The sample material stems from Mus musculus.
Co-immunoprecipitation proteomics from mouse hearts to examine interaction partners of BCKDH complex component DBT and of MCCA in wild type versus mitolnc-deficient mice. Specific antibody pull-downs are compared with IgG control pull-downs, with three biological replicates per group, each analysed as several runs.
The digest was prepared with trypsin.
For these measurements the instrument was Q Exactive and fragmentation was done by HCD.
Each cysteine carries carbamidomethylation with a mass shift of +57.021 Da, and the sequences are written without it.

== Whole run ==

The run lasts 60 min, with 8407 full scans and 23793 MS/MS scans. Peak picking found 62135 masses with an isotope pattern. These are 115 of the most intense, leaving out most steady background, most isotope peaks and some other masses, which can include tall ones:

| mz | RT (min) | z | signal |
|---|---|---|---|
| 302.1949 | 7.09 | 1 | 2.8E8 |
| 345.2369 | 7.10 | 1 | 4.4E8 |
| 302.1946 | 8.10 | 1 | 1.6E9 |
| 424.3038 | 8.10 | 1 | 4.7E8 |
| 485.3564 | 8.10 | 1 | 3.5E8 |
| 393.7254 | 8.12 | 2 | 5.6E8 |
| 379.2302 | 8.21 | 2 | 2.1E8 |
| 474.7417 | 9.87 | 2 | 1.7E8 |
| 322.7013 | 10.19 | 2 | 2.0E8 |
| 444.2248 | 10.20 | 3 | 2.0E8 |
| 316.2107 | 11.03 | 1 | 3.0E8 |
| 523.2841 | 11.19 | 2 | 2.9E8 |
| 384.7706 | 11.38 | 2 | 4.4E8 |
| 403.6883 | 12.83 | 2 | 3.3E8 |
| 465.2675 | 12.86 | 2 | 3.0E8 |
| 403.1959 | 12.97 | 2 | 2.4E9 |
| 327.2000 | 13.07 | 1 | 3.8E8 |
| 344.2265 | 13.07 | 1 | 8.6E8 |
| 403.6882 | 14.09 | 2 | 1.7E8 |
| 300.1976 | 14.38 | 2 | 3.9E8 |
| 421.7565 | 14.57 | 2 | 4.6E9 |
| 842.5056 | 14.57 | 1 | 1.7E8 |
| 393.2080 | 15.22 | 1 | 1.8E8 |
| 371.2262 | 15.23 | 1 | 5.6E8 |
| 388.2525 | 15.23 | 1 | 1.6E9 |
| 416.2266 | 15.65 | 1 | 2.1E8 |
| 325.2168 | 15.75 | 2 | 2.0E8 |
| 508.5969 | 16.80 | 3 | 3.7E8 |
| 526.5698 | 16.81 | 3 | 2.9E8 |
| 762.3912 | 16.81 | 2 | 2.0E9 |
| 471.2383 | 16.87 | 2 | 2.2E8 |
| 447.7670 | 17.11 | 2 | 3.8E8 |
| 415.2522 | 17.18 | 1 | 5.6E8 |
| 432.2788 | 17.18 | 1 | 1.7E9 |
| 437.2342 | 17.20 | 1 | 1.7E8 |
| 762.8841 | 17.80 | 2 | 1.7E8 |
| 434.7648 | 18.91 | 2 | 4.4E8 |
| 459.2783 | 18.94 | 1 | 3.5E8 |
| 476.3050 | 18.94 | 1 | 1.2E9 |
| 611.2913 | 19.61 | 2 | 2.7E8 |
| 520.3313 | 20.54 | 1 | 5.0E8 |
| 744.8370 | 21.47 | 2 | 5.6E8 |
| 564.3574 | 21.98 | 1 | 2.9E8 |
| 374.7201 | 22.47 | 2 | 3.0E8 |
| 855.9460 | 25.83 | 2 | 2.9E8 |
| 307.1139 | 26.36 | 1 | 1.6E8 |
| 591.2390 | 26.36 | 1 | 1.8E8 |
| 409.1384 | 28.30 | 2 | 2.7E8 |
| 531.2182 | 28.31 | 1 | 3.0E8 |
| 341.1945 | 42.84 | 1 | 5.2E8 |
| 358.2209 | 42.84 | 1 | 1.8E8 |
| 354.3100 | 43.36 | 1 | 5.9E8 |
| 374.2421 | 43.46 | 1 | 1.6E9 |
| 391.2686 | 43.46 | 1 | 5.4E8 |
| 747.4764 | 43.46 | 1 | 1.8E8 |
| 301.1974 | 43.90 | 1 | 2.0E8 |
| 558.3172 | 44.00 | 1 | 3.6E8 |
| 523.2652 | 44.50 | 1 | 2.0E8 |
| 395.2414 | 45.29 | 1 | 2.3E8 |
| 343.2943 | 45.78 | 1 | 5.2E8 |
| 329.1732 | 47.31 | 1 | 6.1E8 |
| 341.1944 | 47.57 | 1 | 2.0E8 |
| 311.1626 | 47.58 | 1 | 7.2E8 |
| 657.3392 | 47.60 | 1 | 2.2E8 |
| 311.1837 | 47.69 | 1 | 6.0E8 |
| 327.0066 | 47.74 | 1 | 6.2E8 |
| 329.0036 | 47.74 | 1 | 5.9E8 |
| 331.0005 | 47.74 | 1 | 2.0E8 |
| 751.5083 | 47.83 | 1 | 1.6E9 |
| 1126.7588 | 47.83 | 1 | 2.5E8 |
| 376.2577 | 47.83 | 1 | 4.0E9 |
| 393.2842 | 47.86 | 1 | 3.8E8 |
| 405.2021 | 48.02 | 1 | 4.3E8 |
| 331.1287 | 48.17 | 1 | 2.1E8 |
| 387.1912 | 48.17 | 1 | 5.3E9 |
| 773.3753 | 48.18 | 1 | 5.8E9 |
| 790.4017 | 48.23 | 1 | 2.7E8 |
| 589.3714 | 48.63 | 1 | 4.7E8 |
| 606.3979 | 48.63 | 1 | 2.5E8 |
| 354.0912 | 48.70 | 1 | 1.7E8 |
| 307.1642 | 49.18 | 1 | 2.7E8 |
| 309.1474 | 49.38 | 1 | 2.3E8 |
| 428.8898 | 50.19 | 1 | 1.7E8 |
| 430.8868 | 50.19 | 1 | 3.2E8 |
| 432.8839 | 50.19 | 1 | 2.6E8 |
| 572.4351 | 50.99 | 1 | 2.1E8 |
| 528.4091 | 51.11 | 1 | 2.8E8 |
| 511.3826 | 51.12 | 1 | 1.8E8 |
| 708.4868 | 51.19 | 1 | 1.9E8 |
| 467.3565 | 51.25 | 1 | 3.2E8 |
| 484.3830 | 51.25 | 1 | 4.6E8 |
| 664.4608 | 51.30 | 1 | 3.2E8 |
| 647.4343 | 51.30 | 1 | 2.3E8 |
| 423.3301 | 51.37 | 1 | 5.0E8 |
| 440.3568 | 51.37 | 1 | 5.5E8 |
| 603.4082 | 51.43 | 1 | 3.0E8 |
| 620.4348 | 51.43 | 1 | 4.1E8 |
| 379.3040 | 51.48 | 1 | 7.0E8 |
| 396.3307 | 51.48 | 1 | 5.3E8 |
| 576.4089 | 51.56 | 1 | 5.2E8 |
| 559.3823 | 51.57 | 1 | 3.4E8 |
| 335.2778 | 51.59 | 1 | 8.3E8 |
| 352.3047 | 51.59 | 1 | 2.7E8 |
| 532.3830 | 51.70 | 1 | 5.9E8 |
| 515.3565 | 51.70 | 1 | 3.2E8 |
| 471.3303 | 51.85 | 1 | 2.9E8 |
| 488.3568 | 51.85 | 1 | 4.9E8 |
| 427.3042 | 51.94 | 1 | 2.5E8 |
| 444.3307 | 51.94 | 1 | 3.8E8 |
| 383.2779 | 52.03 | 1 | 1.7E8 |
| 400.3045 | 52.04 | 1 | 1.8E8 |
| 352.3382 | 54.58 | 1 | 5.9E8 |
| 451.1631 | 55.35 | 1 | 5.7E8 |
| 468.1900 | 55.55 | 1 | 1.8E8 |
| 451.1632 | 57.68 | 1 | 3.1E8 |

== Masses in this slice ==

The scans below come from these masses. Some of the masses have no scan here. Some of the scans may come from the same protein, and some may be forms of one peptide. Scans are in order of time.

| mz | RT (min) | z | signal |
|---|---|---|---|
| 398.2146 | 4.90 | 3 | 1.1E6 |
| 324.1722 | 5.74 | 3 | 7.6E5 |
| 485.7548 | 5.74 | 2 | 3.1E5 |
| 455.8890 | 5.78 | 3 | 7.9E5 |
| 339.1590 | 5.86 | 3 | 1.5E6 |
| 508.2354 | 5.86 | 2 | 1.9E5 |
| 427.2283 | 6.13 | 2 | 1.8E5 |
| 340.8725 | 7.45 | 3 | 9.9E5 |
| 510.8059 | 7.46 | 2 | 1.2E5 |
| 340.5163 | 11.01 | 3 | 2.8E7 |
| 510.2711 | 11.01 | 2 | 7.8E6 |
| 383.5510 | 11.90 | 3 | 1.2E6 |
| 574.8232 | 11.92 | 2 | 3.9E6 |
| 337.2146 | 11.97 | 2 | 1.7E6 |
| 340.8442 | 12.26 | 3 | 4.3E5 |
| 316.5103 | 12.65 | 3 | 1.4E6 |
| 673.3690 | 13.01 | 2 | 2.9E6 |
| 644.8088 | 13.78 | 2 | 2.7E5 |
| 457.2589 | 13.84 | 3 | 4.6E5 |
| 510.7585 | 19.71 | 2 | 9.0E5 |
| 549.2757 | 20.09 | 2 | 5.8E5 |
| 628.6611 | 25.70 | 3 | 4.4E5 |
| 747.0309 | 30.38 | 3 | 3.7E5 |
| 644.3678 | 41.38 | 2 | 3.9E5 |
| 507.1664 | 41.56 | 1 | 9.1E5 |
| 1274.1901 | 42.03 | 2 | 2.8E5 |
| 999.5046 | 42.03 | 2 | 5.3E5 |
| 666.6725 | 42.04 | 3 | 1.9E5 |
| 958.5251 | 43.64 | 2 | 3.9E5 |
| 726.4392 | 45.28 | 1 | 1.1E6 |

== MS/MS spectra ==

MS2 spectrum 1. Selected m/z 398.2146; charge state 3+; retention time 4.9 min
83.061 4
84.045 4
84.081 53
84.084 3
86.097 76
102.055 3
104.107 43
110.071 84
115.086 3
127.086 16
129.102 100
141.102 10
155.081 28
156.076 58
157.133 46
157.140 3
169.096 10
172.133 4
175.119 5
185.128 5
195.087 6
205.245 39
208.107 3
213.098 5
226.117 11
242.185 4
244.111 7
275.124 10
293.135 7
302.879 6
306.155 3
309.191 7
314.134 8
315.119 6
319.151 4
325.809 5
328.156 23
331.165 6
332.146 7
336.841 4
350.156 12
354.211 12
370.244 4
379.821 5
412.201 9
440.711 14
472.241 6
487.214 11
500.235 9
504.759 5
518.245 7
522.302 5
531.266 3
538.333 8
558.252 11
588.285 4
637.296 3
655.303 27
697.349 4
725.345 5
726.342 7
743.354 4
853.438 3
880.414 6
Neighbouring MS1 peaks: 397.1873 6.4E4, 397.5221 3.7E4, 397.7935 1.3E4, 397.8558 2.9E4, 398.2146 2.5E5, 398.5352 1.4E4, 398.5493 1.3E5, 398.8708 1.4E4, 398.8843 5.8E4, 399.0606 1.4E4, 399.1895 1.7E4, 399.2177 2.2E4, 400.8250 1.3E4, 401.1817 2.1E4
Sequences that fit: {"ALKGPAPAHGHH": 0.99}
Peaks accounted for: y1 at 156.076, y2 at 293.135, y3 at 350.156, y4 at 487.214, y4++ at 244.111, y5 at 558.252, y6 at 655.303, y6++ at 328.156, y7 at 726.342, y8++ at 412.201, y9 at 880.414, y9++ at 440.711, y10++ at 504.759, y10+++ at 336.841, b2 at 185.128, b4 at 370.244, b6 at 538.333, y2-H2O at 275.124, y3-H2O at 332.146, b7-H2O++ at 309.191, a2 at 157.133, GP-CO internal at 127.086, PA-CO internal at 141.102, GP internal at 155.081, PA internal at 169.096, HG internal at 195.087, GPA internal at 226.117, LK internal at 242.185, PAH internal at 306.155, KGPA internal at 354.211, PAHGH internal at 500.235, PAPAHG internal at 531.266, imm K-NH3 at 84.081, imm L/I at 86.097, imm H at 110.071

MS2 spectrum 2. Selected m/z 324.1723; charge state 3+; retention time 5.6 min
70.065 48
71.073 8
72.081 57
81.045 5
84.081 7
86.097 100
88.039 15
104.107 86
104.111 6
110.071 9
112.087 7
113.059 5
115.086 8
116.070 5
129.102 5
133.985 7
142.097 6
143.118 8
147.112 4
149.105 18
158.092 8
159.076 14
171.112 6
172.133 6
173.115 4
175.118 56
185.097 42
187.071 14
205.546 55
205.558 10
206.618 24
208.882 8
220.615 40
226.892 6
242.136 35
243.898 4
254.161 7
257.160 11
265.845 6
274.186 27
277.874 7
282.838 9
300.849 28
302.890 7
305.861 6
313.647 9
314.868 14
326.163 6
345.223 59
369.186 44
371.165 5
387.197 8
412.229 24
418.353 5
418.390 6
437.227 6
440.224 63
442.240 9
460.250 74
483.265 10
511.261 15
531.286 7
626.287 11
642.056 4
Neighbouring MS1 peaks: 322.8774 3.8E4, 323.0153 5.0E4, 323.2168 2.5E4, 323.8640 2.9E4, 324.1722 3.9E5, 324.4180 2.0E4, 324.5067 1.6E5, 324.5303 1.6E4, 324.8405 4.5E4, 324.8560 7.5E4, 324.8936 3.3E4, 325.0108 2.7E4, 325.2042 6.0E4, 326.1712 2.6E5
Sequences that fit: {"PRDAADAVR": 0.99}
Peaks accounted for: y1 at 175.118, y2 at 274.186, y3 at 345.223, y3++ at 173.115, y4 at 460.250, y5 at 531.286, y8++ at 437.227, b2 at 254.161, b3 at 369.186, b3++ at 185.097, b4 at 440.224, b4++ at 220.615, b5 at 511.261, b6 at 626.287, b6++ at 313.647, y1-NH3 at 158.092, y2-NH3 at 257.160, y4-H2O at 442.240, a4 at 412.229, a5 at 483.265, AV-CO internal at 143.118, DA-CO internal at 159.076, AV internal at 171.112, DA internal at 187.071, imm P at 70.065, imm V at 72.081, imm D at 88.039, imm R-NH3 at 112.087

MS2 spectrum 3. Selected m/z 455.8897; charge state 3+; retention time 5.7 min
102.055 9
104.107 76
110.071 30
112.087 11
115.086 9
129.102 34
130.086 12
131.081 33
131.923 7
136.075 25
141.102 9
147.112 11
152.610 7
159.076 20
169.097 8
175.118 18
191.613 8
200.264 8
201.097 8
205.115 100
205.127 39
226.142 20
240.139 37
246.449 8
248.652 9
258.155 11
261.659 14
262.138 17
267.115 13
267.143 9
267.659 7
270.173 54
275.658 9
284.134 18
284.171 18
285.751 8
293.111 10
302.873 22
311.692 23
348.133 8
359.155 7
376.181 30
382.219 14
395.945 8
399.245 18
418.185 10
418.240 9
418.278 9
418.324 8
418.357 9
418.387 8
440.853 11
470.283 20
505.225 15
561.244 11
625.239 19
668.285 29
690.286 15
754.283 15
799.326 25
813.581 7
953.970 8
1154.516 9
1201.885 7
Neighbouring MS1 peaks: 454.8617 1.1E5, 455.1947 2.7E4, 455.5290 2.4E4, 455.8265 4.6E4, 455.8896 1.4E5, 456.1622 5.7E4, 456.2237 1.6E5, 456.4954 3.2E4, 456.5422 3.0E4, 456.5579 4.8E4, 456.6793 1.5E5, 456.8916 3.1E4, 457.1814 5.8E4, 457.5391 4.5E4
Sequences that fit: {"RKNPAMYENDK": 0.99}
Peaks accounted for: y1 at 147.112, y2 at 262.138, y3 at 376.181, y4 at 505.225, y5 at 668.285, y6 at 799.326, b3 at 399.245, b4++ at 248.652, b5++ at 284.171, y1-H2O at 129.102, y1-NH3 at 130.086, y3-NH3 at 359.155, b3-NH3 at 382.219, b3-NH3++ at 191.613, b4-NH3++ at 240.139, b5-NH3++ at 275.658, imm E at 102.055, imm R-NH3 at 112.087, imm Y at 136.075

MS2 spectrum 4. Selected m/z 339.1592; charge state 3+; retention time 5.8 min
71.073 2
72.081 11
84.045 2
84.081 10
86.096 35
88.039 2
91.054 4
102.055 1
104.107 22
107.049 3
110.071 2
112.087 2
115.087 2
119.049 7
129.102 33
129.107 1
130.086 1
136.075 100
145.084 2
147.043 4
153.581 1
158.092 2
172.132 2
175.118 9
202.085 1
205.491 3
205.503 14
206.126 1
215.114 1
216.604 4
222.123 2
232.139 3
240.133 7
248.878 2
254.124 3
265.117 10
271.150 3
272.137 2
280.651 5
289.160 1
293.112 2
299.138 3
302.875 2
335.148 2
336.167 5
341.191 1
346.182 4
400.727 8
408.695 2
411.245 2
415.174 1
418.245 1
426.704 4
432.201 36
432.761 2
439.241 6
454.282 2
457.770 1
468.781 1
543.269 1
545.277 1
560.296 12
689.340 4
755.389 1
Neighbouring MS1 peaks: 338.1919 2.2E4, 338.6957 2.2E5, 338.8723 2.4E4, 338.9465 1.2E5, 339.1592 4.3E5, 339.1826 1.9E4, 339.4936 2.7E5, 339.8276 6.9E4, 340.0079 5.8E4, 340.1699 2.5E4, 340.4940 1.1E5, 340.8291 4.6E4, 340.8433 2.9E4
Sequences that fit: {"YYEKPCR": 0.99}
Peaks accounted for: y1 at 175.118, y2 at 335.148, y3 at 432.201, y3++ at 216.604, y4 at 560.296, y4++ at 280.651, y5 at 689.340, y6++ at 426.704, y1-NH3 at 158.092, y3-NH3 at 415.174, y4-NH3 at 543.269, y4-NH3++ at 272.137, y5-H2O++ at 336.167, a2 at 299.138, YE-CO internal at 265.117, YE internal at 293.112, imm E-H2O at 84.045, imm K-NH3 at 84.081, imm E at 102.055, imm R-NH3 at 112.087, imm Y at 136.075

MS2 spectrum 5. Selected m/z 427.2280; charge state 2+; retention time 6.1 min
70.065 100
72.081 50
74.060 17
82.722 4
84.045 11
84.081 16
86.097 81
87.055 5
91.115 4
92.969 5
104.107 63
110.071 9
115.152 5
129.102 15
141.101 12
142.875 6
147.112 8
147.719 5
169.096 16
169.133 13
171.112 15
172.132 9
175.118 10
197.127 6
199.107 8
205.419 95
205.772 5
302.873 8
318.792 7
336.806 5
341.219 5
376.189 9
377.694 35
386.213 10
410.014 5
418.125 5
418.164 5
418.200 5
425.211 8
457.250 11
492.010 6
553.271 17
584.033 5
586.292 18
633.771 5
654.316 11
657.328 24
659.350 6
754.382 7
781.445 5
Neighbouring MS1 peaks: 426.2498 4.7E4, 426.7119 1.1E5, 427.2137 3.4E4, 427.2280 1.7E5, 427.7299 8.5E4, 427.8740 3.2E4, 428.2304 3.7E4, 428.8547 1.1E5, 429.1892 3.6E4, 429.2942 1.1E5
Sequences that fit: {"VPAEAPNR": 0.99}
Peaks accounted for: y1 at 175.118, y3 at 386.213, y4 at 457.250, y5 at 586.292, y6 at 657.328, y7 at 754.382, y7++ at 377.694, b2 at 197.127, a2 at 169.133, imm P at 70.065, imm V at 72.081, imm E-H2O at 84.045, imm N at 87.055

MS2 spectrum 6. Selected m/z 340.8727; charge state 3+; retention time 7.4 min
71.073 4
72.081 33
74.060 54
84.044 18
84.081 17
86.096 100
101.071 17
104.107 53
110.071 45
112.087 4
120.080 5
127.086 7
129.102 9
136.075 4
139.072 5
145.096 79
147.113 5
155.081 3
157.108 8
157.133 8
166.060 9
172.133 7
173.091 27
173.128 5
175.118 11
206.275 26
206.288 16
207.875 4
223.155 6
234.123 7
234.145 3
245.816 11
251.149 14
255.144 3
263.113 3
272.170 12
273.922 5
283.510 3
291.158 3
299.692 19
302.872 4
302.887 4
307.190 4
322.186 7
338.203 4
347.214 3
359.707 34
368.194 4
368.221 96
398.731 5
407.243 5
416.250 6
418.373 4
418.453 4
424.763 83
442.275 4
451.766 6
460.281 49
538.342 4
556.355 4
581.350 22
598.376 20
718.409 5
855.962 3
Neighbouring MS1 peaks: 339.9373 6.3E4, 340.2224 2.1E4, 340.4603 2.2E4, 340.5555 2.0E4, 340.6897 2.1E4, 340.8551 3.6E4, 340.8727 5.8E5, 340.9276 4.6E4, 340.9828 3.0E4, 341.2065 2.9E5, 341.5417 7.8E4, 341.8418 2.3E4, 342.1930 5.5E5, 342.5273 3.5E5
Sequences that fit: {"TALHGLRPR": 0.99}
Peaks accounted for: y1 at 175.118, y2 at 272.170, y5 at 598.376, y5++ at 299.692, y6++ at 368.221, y6+++ at 245.816, y7++ at 424.763, y7+++ at 283.510, y8++ at 460.281, y8+++ at 307.190, b2 at 173.091, y1-H2O at 157.108, y2-NH3 at 255.144, y5-NH3 at 581.350, y6-NH3 at 718.409, y6-NH3++ at 359.707, y7-NH3++ at 416.250, y8-NH3++ at 451.766, b2-H2O at 155.081, a1 at 74.060, a2 at 145.096, LH-CO internal at 223.155, LH internal at 251.149, ALH internal at 322.186, imm L/I at 86.096, imm H at 110.071, imm R-NH3 at 112.087

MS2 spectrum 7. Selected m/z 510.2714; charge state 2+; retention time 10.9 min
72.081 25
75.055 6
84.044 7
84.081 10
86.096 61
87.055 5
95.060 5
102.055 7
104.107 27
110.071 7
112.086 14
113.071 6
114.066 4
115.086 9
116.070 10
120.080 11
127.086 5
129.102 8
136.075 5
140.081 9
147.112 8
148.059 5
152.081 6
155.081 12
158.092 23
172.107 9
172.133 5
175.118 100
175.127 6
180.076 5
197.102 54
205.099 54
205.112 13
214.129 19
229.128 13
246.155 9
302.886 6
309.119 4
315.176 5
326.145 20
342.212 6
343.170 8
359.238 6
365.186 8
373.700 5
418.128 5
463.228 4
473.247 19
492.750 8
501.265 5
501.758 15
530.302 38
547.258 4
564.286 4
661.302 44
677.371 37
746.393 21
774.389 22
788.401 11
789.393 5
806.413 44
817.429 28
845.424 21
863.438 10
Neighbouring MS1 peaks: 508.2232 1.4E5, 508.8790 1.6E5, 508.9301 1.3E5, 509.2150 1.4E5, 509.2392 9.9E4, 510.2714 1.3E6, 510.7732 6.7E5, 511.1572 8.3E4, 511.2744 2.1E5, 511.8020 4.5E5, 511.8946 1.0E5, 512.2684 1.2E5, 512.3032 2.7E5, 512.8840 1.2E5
Sequences that fit: {"GREFGNLAR": 0.99}
Peaks accounted for: y1 at 175.118, y2 at 246.155, y3 at 359.238, y5 at 530.302, y6 at 677.371, y7 at 806.413, b2 at 214.129, b3 at 343.170, b5 at 547.258, b6 at 661.302, b7 at 774.389, b8 at 845.424, y1-NH3 at 158.092, y2-NH3 at 229.128, y3-NH3 at 342.212, y7-H2O at 788.401, y8-NH3++ at 473.247, b2-NH3 at 197.102, b3-NH3 at 326.145, a3 at 315.176, a7 at 746.393, a8 at 817.429, precursor-H2O++ at 501.265, precursor-NH3++ at 501.758, imm E-H2O at 84.044, imm L/I at 86.096, imm N at 87.055, imm E at 102.055, imm R-NH3 at 112.086, imm F at 120.080

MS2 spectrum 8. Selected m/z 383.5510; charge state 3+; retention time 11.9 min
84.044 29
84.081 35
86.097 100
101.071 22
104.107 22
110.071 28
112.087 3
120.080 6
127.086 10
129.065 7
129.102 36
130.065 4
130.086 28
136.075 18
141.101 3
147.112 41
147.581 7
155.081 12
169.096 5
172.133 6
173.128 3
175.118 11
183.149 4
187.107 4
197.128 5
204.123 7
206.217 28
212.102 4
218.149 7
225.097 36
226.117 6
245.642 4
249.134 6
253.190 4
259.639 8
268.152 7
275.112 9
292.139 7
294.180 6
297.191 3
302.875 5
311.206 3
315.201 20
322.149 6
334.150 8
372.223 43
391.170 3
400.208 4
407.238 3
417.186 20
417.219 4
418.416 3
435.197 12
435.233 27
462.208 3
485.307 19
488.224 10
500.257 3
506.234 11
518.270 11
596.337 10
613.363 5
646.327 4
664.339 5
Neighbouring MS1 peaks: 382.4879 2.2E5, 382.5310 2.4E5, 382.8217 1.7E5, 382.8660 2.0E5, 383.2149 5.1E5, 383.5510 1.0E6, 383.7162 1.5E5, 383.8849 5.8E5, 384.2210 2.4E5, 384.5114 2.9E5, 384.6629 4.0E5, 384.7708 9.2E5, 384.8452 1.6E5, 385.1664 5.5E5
Sequences that fit: {"HSPLTQLGPAK": 0.99}
Peaks accounted for: y1 at 147.112, y2 at 218.149, y3 at 315.201, y4 at 372.223, y5 at 485.307, y6 at 613.363, b2 at 225.097, b3 at 322.149, b4 at 435.233, b6 at 664.339, y1-H2O at 129.102, y1-NH3 at 130.086, y3-H2O at 297.191, y6-NH3 at 596.337, b4-H2O at 417.219, b5-H2O at 518.270, b5-H2O++ at 259.639, b6-H2O at 646.327, a4 at 407.238, GP-CO internal at 127.086, PA-CO internal at 141.101, GP internal at 155.081, PA internal at 169.096, GPA internal at 226.117, imm Q-NH3 at 84.044, imm K-NH3 at 84.081, imm L/I at 86.097, imm Q at 101.071, imm H at 110.071

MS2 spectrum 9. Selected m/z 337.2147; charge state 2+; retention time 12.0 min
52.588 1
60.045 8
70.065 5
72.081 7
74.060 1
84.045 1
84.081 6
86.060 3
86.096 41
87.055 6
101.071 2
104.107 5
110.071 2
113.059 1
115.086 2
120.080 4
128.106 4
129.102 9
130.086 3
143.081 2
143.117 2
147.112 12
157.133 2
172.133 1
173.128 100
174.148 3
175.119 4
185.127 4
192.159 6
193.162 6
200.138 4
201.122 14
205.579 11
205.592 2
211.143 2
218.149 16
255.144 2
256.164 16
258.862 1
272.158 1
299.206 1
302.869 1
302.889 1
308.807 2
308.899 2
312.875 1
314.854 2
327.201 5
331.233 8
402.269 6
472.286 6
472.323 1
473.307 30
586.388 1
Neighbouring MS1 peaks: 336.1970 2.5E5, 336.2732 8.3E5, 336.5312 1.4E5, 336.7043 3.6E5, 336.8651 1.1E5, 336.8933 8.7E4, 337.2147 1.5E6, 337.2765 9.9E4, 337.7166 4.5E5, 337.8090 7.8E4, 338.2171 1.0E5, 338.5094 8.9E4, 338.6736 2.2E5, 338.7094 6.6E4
Sequences that fit: {"SLAALAK": 0.99}
Peaks accounted for: y1 at 147.112, y2 at 218.149, y3 at 331.233, y4 at 402.269, y5 at 473.307, y6 at 586.388, b2 at 201.122, b3 at 272.158, y1-H2O at 129.102, y1-NH3 at 130.086, y2-H2O at 200.138, a1 at 60.045, a2 at 173.128, AA-CO internal at 115.086, AA internal at 143.081, LA-CO internal at 157.133, LA internal at 185.127, LAA internal at 256.164, AALA internal at 327.201, imm K-NH3 at 84.081, imm L/I at 86.096

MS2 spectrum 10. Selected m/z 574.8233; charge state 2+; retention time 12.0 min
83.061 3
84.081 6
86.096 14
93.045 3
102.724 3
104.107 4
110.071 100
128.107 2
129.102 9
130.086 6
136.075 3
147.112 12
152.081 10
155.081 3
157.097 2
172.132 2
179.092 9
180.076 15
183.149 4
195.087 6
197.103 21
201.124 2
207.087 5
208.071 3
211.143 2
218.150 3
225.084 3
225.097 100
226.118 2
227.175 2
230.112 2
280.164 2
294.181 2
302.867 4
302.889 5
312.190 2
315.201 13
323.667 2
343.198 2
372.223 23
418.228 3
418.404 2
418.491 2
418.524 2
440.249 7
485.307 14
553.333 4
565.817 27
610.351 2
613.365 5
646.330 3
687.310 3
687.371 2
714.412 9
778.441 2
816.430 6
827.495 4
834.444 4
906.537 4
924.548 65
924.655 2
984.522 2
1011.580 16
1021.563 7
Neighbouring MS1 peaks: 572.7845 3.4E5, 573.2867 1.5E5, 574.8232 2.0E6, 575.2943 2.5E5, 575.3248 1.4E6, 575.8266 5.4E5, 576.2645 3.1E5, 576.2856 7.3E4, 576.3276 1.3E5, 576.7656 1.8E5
Same neutral mass as scan 8, in a different charge state and at about the same time. Shared peaks include that scan's b2, y1, y2, y3, y4, y5 and y6.
Sequences that fit: {"HSPLTQLGPAK": 0.99}
Peaks accounted for: y1 at 147.112, y2 at 218.150, y3 at 315.201, y4 at 372.223, y5 at 485.307, y6 at 613.365, y7 at 714.412, y8 at 827.495, y9 at 924.548, y10 at 1011.580, b2 at 225.097, b8 at 834.444, y1-H2O at 129.102, y1-NH3 at 130.086, y2-NH3 at 201.124, y9-H2O at 906.537, b2-H2O at 207.087, b6-H2O at 646.330, b6-H2O++ at 323.667, b8-H2O at 816.430, b10-H2O at 984.522, a2 at 197.103, precursor-H2O++ at 565.817, GP internal at 155.081, PL-CO internal at 183.149, PL internal at 211.143, GPA internal at 226.118, TQ internal at 230.112, PLT-H2O internal at 294.181, PLT internal at 312.190, LTQ internal at 343.198, PLTQ internal at 440.249, PLTQL internal at 553.333, PLTQLG internal at 610.351, imm K-NH3 at 84.081, imm L/I at 86.096, imm H at 110.071

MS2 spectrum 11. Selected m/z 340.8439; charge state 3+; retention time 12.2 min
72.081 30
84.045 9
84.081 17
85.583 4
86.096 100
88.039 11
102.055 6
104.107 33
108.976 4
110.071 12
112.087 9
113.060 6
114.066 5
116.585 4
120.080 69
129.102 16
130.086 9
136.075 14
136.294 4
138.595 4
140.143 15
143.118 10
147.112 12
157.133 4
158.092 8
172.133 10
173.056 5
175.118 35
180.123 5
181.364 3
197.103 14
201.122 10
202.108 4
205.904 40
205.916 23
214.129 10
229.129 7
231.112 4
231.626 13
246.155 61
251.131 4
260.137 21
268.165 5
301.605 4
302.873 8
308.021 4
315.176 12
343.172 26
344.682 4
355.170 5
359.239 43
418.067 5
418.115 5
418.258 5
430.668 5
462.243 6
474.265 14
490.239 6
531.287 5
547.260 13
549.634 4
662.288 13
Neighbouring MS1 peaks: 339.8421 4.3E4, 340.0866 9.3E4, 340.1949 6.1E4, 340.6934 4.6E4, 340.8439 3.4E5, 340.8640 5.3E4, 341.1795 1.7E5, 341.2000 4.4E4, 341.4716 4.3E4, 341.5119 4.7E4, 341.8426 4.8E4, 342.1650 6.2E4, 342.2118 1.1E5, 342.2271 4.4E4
Compared with scan 7, this peptide measures about 0.98 Da heavier. Shared peaks include that scan's b2, b3, b5, y1, y2 and y3. Moved by the same mass: scan 7's b6 to 662.288, y5 to 531.287.
Sequences that fit: {"GREFGN(deam)LAR": 0.99}
Peaks accounted for: y1 at 175.118, y2 at 246.155, y3 at 359.239, y3++ at 180.123, y4 at 474.265, y5 at 531.287, b2 at 214.129, b3 at 343.172, b4 at 490.239, b5 at 547.260, b6 at 662.288, y1-NH3 at 158.092, y2-NH3 at 229.129, b2-NH3 at 197.103, a3 at 315.176, a4 at 462.243, GN(deam) internal at 173.056, imm E-H2O at 84.045, imm L/I at 86.096, imm E at 102.055, imm R-NH3 at 112.087, imm F at 120.080

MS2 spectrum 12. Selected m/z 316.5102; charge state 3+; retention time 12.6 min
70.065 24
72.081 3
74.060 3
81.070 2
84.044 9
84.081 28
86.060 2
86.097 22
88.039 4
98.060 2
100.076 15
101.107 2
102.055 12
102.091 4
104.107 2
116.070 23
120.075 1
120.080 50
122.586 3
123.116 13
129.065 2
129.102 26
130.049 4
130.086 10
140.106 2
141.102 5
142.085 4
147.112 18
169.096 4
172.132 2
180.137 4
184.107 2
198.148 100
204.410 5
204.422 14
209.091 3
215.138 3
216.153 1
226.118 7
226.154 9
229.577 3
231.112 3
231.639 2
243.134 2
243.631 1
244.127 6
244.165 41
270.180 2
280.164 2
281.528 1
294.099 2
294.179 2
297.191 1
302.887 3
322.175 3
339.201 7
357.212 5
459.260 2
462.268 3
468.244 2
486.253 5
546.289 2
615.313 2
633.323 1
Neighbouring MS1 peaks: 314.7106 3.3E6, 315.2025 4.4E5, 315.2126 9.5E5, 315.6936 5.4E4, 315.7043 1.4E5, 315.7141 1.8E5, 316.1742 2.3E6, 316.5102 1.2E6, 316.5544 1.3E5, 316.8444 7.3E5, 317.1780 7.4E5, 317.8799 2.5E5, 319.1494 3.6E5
Sequences that fit: {"DKLEFAPK": 0.99}
Peaks accounted for: y1 at 147.112, y1++ at 74.060, y2 at 244.165, y2++ at 122.586, y4 at 462.268, y4++ at 231.639, b2 at 244.127, b3 at 357.212, b4 at 486.253, b4++ at 243.631, b5 at 633.323, y1-H2O at 129.102, y1-NH3 at 130.086, y2-H2O at 226.154, y3-H2O at 297.191, b2-H2O at 226.118, b3-H2O at 339.201, b4-H2O at 468.244, b5-H2O at 615.313, a1 at 88.039, imm P at 70.065, imm E-H2O at 84.044, imm K-NH3 at 84.081, imm L/I at 86.097, imm K at 101.107, imm E at 102.055, imm F at 120.080

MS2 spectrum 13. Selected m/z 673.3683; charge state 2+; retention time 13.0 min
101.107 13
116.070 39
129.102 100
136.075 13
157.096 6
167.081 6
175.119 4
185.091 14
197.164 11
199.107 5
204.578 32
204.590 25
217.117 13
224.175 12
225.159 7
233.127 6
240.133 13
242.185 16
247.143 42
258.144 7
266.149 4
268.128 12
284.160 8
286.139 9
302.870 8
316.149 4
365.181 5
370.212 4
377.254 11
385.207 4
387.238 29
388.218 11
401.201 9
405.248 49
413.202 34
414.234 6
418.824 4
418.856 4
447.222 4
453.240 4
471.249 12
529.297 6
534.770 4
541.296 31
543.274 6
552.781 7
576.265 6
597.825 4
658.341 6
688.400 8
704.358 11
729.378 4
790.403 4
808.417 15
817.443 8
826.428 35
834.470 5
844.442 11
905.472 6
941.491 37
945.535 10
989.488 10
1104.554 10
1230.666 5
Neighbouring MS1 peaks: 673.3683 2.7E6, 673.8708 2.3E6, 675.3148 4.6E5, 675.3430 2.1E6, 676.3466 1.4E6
Sequences that fit: {"KLYPSVEKPSTP": 0.99}
Peaks accounted for: y1 at 116.070, y2 at 217.117, y4 at 401.201, y5 at 529.297, y6 at 658.341, y8 at 844.442, y9 at 941.491, y9++ at 471.249, y10 at 1104.554, y10++ at 552.781, b2 at 242.185, b3 at 405.248, b6 at 688.400, b7 at 817.443, b8 at 945.535, b11 at 1230.666, y2-H2O at 199.107, y3-H2O at 286.139, y8-H2O at 826.428, b2-H2O at 224.175, b2-NH3 at 225.159, b3-H2O at 387.238, b3-NH3 at 388.218, a1 at 101.107, a3 at 377.254, PS-CO internal at 157.096, PS-H2O internal at 167.081, PS internal at 185.091, EK-H2O internal at 240.133, EK internal at 258.144, PSV-H2O internal at 266.149, PSV internal at 284.160, SVE internal at 316.149, PSVE internal at 413.202, KPST internal at 414.234, YPSV internal at 447.222, PSVEK internal at 541.296, imm Y at 136.075

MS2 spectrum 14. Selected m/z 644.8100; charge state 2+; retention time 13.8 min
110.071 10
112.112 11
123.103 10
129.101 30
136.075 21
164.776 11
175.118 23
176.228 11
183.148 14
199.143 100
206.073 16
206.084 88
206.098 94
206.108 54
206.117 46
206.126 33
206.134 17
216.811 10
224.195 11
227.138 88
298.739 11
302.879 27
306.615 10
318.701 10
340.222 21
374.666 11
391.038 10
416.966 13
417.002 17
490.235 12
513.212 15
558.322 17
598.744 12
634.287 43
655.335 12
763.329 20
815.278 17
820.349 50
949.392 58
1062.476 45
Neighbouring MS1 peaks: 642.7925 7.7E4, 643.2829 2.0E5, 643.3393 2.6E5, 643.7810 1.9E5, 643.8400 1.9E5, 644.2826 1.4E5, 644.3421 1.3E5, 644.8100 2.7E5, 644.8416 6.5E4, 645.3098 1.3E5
Sequences that fit: {"(+26)-SLLEGEGSSGGGGR": 0.70}
Peaks accounted for: y1 at 175.118, y6 at 490.235, y8 at 634.287, y9 at 763.329, y10 at 820.349, y11 at 949.392, y12 at 1062.476, b2 at 227.138, b3 at 340.222, a2 at 199.143

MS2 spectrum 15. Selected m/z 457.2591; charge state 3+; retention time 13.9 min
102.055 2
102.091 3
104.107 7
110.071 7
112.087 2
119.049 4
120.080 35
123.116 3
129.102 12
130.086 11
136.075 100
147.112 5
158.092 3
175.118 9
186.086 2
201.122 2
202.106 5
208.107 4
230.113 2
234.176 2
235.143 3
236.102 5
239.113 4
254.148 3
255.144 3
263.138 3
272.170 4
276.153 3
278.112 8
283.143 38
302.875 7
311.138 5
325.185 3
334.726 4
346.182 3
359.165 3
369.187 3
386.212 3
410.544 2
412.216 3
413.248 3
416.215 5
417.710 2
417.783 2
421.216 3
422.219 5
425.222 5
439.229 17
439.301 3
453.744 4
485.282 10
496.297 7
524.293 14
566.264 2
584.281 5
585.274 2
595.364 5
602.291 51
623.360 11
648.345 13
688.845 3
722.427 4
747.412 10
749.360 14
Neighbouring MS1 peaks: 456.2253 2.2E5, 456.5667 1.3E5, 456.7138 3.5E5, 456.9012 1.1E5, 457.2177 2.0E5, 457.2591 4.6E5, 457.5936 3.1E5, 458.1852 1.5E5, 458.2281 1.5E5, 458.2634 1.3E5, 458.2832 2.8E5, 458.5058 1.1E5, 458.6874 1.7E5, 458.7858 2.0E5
Sequences that fit: {"RNPGVVVYVNPR": 0.99}
Peaks accounted for: y1 at 175.118, y2 at 272.170, y3 at 386.212, y4 at 485.282, y5 at 648.345, y6 at 747.412, b4 at 425.222, b5 at 524.293, b6 at 623.360, b7 at 722.427, y1-NH3 at 158.092, y2-NH3 at 255.144, y3-NH3 at 369.187, a5 at 496.297, a6 at 595.364, PGV internal at 254.148, imm R-NH3 at 112.087, imm Y at 136.075

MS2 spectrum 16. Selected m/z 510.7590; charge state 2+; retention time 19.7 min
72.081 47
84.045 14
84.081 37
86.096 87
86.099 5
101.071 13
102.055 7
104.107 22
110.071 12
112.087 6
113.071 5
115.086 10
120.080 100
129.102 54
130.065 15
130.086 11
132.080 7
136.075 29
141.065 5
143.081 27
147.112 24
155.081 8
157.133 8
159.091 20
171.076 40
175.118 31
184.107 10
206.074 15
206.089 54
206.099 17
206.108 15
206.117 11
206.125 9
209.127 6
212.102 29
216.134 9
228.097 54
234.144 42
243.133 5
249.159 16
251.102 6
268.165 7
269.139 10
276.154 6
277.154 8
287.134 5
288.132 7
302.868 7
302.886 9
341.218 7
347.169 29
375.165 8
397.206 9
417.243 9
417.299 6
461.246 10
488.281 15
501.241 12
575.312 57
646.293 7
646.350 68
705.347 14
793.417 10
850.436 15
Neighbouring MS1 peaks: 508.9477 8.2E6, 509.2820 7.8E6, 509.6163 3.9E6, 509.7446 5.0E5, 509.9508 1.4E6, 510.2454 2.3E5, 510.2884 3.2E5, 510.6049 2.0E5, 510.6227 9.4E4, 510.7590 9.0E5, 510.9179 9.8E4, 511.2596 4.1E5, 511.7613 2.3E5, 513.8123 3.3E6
Sequences that fit: {"(+26)-SGGFASALER": 0.85}
Peaks accounted for: y1 at 175.118, y3 at 417.243, y4 at 488.281, y5 at 575.312, y6 at 646.350, y7 at 793.417, y8 at 850.436, b2 at 171.076, b3 at 228.097, b4 at 375.165, y2-NH3 at 287.134, a2 at 143.081, a4 at 347.169, LE internal at 243.133, imm E-H2O at 84.045, imm L/I at 86.096, imm E at 102.055, imm R-NH3 at 112.087, imm F at 120.080

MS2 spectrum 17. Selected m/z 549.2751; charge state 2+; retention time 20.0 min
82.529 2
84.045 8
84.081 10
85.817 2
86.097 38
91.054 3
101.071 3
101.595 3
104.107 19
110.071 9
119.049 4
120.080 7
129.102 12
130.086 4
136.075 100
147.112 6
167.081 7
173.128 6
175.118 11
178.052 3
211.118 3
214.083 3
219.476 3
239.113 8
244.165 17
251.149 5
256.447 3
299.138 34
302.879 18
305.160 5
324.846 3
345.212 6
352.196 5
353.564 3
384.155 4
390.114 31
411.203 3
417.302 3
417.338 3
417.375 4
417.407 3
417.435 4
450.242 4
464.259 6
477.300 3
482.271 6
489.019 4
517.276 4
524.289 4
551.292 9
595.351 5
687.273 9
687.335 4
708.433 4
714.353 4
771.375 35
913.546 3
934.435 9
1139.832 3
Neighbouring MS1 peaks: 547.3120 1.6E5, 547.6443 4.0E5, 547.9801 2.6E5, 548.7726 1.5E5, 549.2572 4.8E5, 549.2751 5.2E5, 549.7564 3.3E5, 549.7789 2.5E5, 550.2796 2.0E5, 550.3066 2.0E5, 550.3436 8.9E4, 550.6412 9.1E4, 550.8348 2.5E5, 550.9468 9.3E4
Sequences that fit: {"(pyro)-QMM(ox)LIHTPK": 0.85, "(pyro)-QM(ox)MLIHTPK": 0.15}
Too few site-determining ions to place the modification firmly.
Peaks accounted for (first sequence): y1 at 147.112, y2 at 244.165, y3 at 345.212, y4 at 482.271, y5 at 595.351, y6 at 708.433, b3 at 390.114, y1-H2O at 129.102, y1-NH3 at 130.086, y4-H2O at 464.259, a1 at 84.045, precursor-CH4SO++ at 517.276, IHT internal at 352.196, imm K-NH3 at 84.081, imm L/I at 86.097, imm Q at 101.071, imm H at 110.071
Likely interfering peptide: YYGYTGAFR/2 at m/z 549.25, with y1 at 175.118, b3 at 384.155, y4 at 450.242, y5 at 551.292, y6 at 714.353, y7 at 771.375, y8 at 934.435

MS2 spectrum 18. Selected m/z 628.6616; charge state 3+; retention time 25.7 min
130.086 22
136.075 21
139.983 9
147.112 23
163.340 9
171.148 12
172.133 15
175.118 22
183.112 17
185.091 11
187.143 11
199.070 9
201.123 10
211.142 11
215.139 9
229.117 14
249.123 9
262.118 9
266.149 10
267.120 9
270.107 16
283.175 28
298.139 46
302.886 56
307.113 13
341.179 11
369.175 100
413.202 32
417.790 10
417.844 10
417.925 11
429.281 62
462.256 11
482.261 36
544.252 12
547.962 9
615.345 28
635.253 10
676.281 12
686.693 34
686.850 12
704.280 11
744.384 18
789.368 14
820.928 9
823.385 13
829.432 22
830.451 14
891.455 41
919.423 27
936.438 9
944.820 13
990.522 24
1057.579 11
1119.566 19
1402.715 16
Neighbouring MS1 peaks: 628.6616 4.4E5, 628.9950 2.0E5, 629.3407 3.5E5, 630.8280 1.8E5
Sequences that fit: {"(+26)-VGDAIPSVEVFEGEPGKK": 0.90}
Peaks accounted for: y1 at 147.112, y4 at 429.281, y6 at 615.345, y7 at 744.384, y8 at 891.455, y9 at 990.522, y10 at 1119.566, y13 at 1402.715, b2 at 183.112, b3 at 298.139, b4 at 369.175, b5 at 482.261, y1-NH3 at 130.086, a4 at 341.179, PS internal at 185.091, VE-CO internal at 201.123, IP internal at 211.142, VE internal at 229.117, PGK internal at 283.175, PSVE internal at 413.202

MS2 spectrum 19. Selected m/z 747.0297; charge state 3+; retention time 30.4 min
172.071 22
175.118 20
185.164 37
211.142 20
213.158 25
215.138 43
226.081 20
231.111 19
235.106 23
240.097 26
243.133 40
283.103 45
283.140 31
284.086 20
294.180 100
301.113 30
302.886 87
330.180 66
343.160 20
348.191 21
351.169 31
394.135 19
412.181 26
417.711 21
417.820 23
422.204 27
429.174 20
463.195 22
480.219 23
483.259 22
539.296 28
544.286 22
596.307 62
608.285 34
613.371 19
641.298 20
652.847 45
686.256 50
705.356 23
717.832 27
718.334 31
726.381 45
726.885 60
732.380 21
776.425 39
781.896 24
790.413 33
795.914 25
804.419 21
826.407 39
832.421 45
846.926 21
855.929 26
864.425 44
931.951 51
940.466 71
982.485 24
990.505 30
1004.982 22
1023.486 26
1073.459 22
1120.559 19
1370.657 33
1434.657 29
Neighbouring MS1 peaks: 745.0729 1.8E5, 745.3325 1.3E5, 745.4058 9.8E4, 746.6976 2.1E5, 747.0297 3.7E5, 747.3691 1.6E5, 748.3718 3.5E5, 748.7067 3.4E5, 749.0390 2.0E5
Sequences that fit: {"FSLYPPVPGQESSLQWAGM(ox)K isolated at M+1": 0.90}
Peaks accounted for: y3 at 351.169, y4 at 422.204, y5 at 608.285, y9 at 1023.486, y13 at 1434.657, y13++ at 717.832, y16++ at 864.425, b2 at 235.106, b3 at 348.191, b6 at 705.356, b7 at 804.419, y5-CH4SO at 544.286, y13-CH4SO at 1370.657, y16-CH4SO++ at 832.421, b3-H2O at 330.180, a7 at 776.425, y13++ isotope at 718.334

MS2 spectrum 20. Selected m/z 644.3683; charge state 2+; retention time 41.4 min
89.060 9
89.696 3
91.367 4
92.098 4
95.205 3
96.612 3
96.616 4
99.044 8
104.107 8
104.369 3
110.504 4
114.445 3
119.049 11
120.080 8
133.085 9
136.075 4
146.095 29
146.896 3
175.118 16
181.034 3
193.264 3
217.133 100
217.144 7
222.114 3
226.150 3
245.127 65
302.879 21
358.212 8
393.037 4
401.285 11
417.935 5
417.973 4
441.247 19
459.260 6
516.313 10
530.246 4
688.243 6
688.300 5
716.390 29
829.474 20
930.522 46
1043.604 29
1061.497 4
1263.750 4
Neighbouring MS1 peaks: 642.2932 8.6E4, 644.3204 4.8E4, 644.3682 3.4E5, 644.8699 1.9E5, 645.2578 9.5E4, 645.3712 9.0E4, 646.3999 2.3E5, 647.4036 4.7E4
Sequences that fit: {"(+26)-AFLTLAEDILR": 0.85}
Peaks accounted for: y1 at 175.118, y3 at 401.285, y4 at 516.313, y6 at 716.390, y7 at 829.474, y8 at 930.522, y9 at 1043.604, b2 at 245.127, b3 at 358.212, b4 at 459.260, b4-H2O at 441.247, a2 at 217.133, imm F at 120.080

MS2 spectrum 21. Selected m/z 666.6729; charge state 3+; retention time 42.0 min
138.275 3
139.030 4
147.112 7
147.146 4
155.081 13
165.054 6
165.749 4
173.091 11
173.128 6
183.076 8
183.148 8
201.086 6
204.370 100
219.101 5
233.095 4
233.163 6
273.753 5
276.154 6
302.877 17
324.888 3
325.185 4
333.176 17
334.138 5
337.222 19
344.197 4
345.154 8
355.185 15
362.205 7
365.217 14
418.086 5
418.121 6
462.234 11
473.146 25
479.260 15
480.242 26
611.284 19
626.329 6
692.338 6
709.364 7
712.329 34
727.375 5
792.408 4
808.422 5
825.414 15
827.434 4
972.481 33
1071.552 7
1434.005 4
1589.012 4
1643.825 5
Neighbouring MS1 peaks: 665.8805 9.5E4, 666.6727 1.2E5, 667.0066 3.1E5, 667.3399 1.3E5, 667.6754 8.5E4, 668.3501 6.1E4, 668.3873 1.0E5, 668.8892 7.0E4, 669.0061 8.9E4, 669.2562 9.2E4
Sequences that fit: {"EAPGPINFTVFLTMFGEK": 0.99}
Peaks accounted for: y1 at 147.112, y2 at 276.154, y3 at 333.176, y4 at 480.242, y5 at 611.284, y6 at 712.329, y7 at 825.414, y8 at 972.481, y9 at 1071.552, b2 at 201.086, y4-H2O at 462.234, b2-H2O at 183.076, a2 at 173.091, PIN internal at 325.185, FGE internal at 334.138, FLT-H2O internal at 344.197, FLT internal at 362.205, PGPI internal at 365.217, PGPIN internal at 479.260, PGPINF internal at 626.329

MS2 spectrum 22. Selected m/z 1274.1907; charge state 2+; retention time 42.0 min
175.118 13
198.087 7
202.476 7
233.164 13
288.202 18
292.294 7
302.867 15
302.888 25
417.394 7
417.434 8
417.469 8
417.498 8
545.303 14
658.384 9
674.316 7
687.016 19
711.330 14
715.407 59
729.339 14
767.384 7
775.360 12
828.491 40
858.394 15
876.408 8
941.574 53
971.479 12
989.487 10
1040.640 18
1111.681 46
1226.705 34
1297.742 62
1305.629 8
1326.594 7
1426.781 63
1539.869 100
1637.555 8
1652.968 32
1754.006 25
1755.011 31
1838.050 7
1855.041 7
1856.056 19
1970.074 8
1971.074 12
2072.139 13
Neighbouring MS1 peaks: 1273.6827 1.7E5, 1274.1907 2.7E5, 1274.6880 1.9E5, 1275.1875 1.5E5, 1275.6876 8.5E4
Sequences that fit: {"FLGGTTDTTILEADAVLLGLQEIR isolated at M+1": 0.99}
Peaks accounted for: y1 at 175.118, y2 at 288.202, y4 at 545.303, y5 at 658.384, y6 at 715.407, y7 at 828.491, y8 at 941.574, y9 at 1040.640, y10 at 1111.681, y11 at 1226.705, y12 at 1297.742, y13 at 1426.781, y14 at 1539.869, y16 at 1754.006, y17 at 1855.041, y18 at 1970.074, b7-H2O at 674.316, b8-H2O at 775.360, b9-H2O at 876.408, b10-H2O at 989.487, a2 at 233.164, y16 isotope at 1755.011, y17 isotope at 1856.056, y18 isotope at 1971.074

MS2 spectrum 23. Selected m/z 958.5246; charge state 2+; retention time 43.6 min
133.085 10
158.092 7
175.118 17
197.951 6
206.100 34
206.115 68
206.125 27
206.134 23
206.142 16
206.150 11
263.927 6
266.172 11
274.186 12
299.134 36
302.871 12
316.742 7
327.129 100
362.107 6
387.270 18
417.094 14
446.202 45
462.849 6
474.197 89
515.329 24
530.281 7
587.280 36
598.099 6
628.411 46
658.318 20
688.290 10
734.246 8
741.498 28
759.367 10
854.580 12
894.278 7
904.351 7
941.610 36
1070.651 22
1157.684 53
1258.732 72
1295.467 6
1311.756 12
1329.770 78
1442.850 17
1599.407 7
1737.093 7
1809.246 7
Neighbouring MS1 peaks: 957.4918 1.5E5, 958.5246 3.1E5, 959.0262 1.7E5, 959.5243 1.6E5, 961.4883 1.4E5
Sequences that fit: {"(pyro)-QSGAFLATSESLILQLVR": 0.99}
Peaks accounted for: y1 at 175.118, y2 at 274.186, y3 at 387.270, y4 at 515.329, y5 at 628.411, y6 at 741.498, y7 at 854.580, y8 at 941.610, y9 at 1070.651, y10 at 1157.684, y11 at 1258.732, y12 at 1329.770, y13 at 1442.850, b4 at 327.129, b5 at 474.197, b6 at 587.280, b7 at 658.318, b8 at 759.367, y1-NH3 at 158.092, y12-H2O at 1311.756, a4 at 299.134, a5 at 446.202

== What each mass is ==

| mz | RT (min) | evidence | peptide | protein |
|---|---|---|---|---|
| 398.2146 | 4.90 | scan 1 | ALKGPAPAHGHH | Atp5mj |
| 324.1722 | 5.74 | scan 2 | PRDAADAVR | Srsf3 |
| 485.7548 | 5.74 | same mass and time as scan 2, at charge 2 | PRDAADAVR | Srsf3 |
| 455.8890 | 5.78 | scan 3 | RKNPAMYENDK | Uqcrq |
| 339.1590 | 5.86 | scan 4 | YYEKPCR | Mrps21 |
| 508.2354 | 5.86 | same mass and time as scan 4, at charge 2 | YYEKPCR | Mrps21 |
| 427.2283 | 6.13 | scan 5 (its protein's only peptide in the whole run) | VPAEAPNR | Tmem223 (rests on one peptide) |
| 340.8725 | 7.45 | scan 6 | TALHGLRPR | Mrpl43 |
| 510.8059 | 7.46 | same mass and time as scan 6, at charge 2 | TALHGLRPR | Mrpl43 |
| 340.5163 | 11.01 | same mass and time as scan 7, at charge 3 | GREFGNLAR | Uqcrq |
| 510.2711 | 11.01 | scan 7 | GREFGNLAR | Uqcrq |
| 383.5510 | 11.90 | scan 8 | HSPLTQLGPAK | Mrps28 |
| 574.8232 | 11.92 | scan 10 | HSPLTQLGPAK | Mrps28 |
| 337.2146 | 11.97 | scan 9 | SLAALAK | Mrpl20 |
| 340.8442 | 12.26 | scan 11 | GREFGN(deam)LAR | Uqcrq |
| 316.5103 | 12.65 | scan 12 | DKLEFAPK | Smim12 |
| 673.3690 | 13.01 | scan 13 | KLYPSVEKPSTP | Mtfp1 |
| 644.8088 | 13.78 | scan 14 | (+26)-SLLEGEGSSGGGGR (uncertain) | KRT10 of Homo sapiens (or a close relative), a contaminant, if the peptide is right |
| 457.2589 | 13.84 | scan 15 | RNPGVVVYVNPR | Mrpl43 |
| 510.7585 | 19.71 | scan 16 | (+26)-SGGFASALER | Mrps28 |
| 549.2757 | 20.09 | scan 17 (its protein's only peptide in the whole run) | (pyro)-QMM(ox)LIHTPK (site uncertain) | Mtatp6 (rests on one peptide) |
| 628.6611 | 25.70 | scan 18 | (+26)-VGDAIPSVEVFEGEPGKK | Prdx5 |
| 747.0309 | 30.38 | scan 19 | FSLYPPVPGQESSLQWAGM(ox)K isolated at M+1 | Mrps11 |
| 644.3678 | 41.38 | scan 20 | (+26)-AFLTLAEDILR | Rab10 |
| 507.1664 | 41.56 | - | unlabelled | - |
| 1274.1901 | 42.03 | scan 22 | FLGGTTDTTILEADAVLLGLQEIR isolated at M+1 | Mrps28 |
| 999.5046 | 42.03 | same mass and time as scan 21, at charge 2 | EAPGPINFTVFLTMFGEK | Myl2 (or a close relative) |
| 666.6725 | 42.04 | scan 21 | EAPGPINFTVFLTMFGEK | Myl2 (or a close relative) |
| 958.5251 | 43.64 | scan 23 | (pyro)-QSGAFLATSESLILQLVR | Isoc2a |
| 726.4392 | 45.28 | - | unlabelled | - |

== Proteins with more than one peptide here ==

- Scans 3, 7 and 11: 2 peptides of Cytochrome b-c1 complex subunit 8 (Uqcrq, Q9CQ69). These scans cover residues 2-10 and 72-82 of its 82 residues.
- Scans 6 and 15: 2 peptides of Large ribosomal subunit protein mL43 (Mrpl43, Q5RL20). These scans cover residues 57-68 and 138-146 of its 159 residues.
- Scans 8, 10, 16 and 22: 3 peptides of Small ribosomal subunit protein bS1m (Mrps28, Q9CY16). These scans cover residues 49-58, 85-95 and 152-175 of its 186 residues.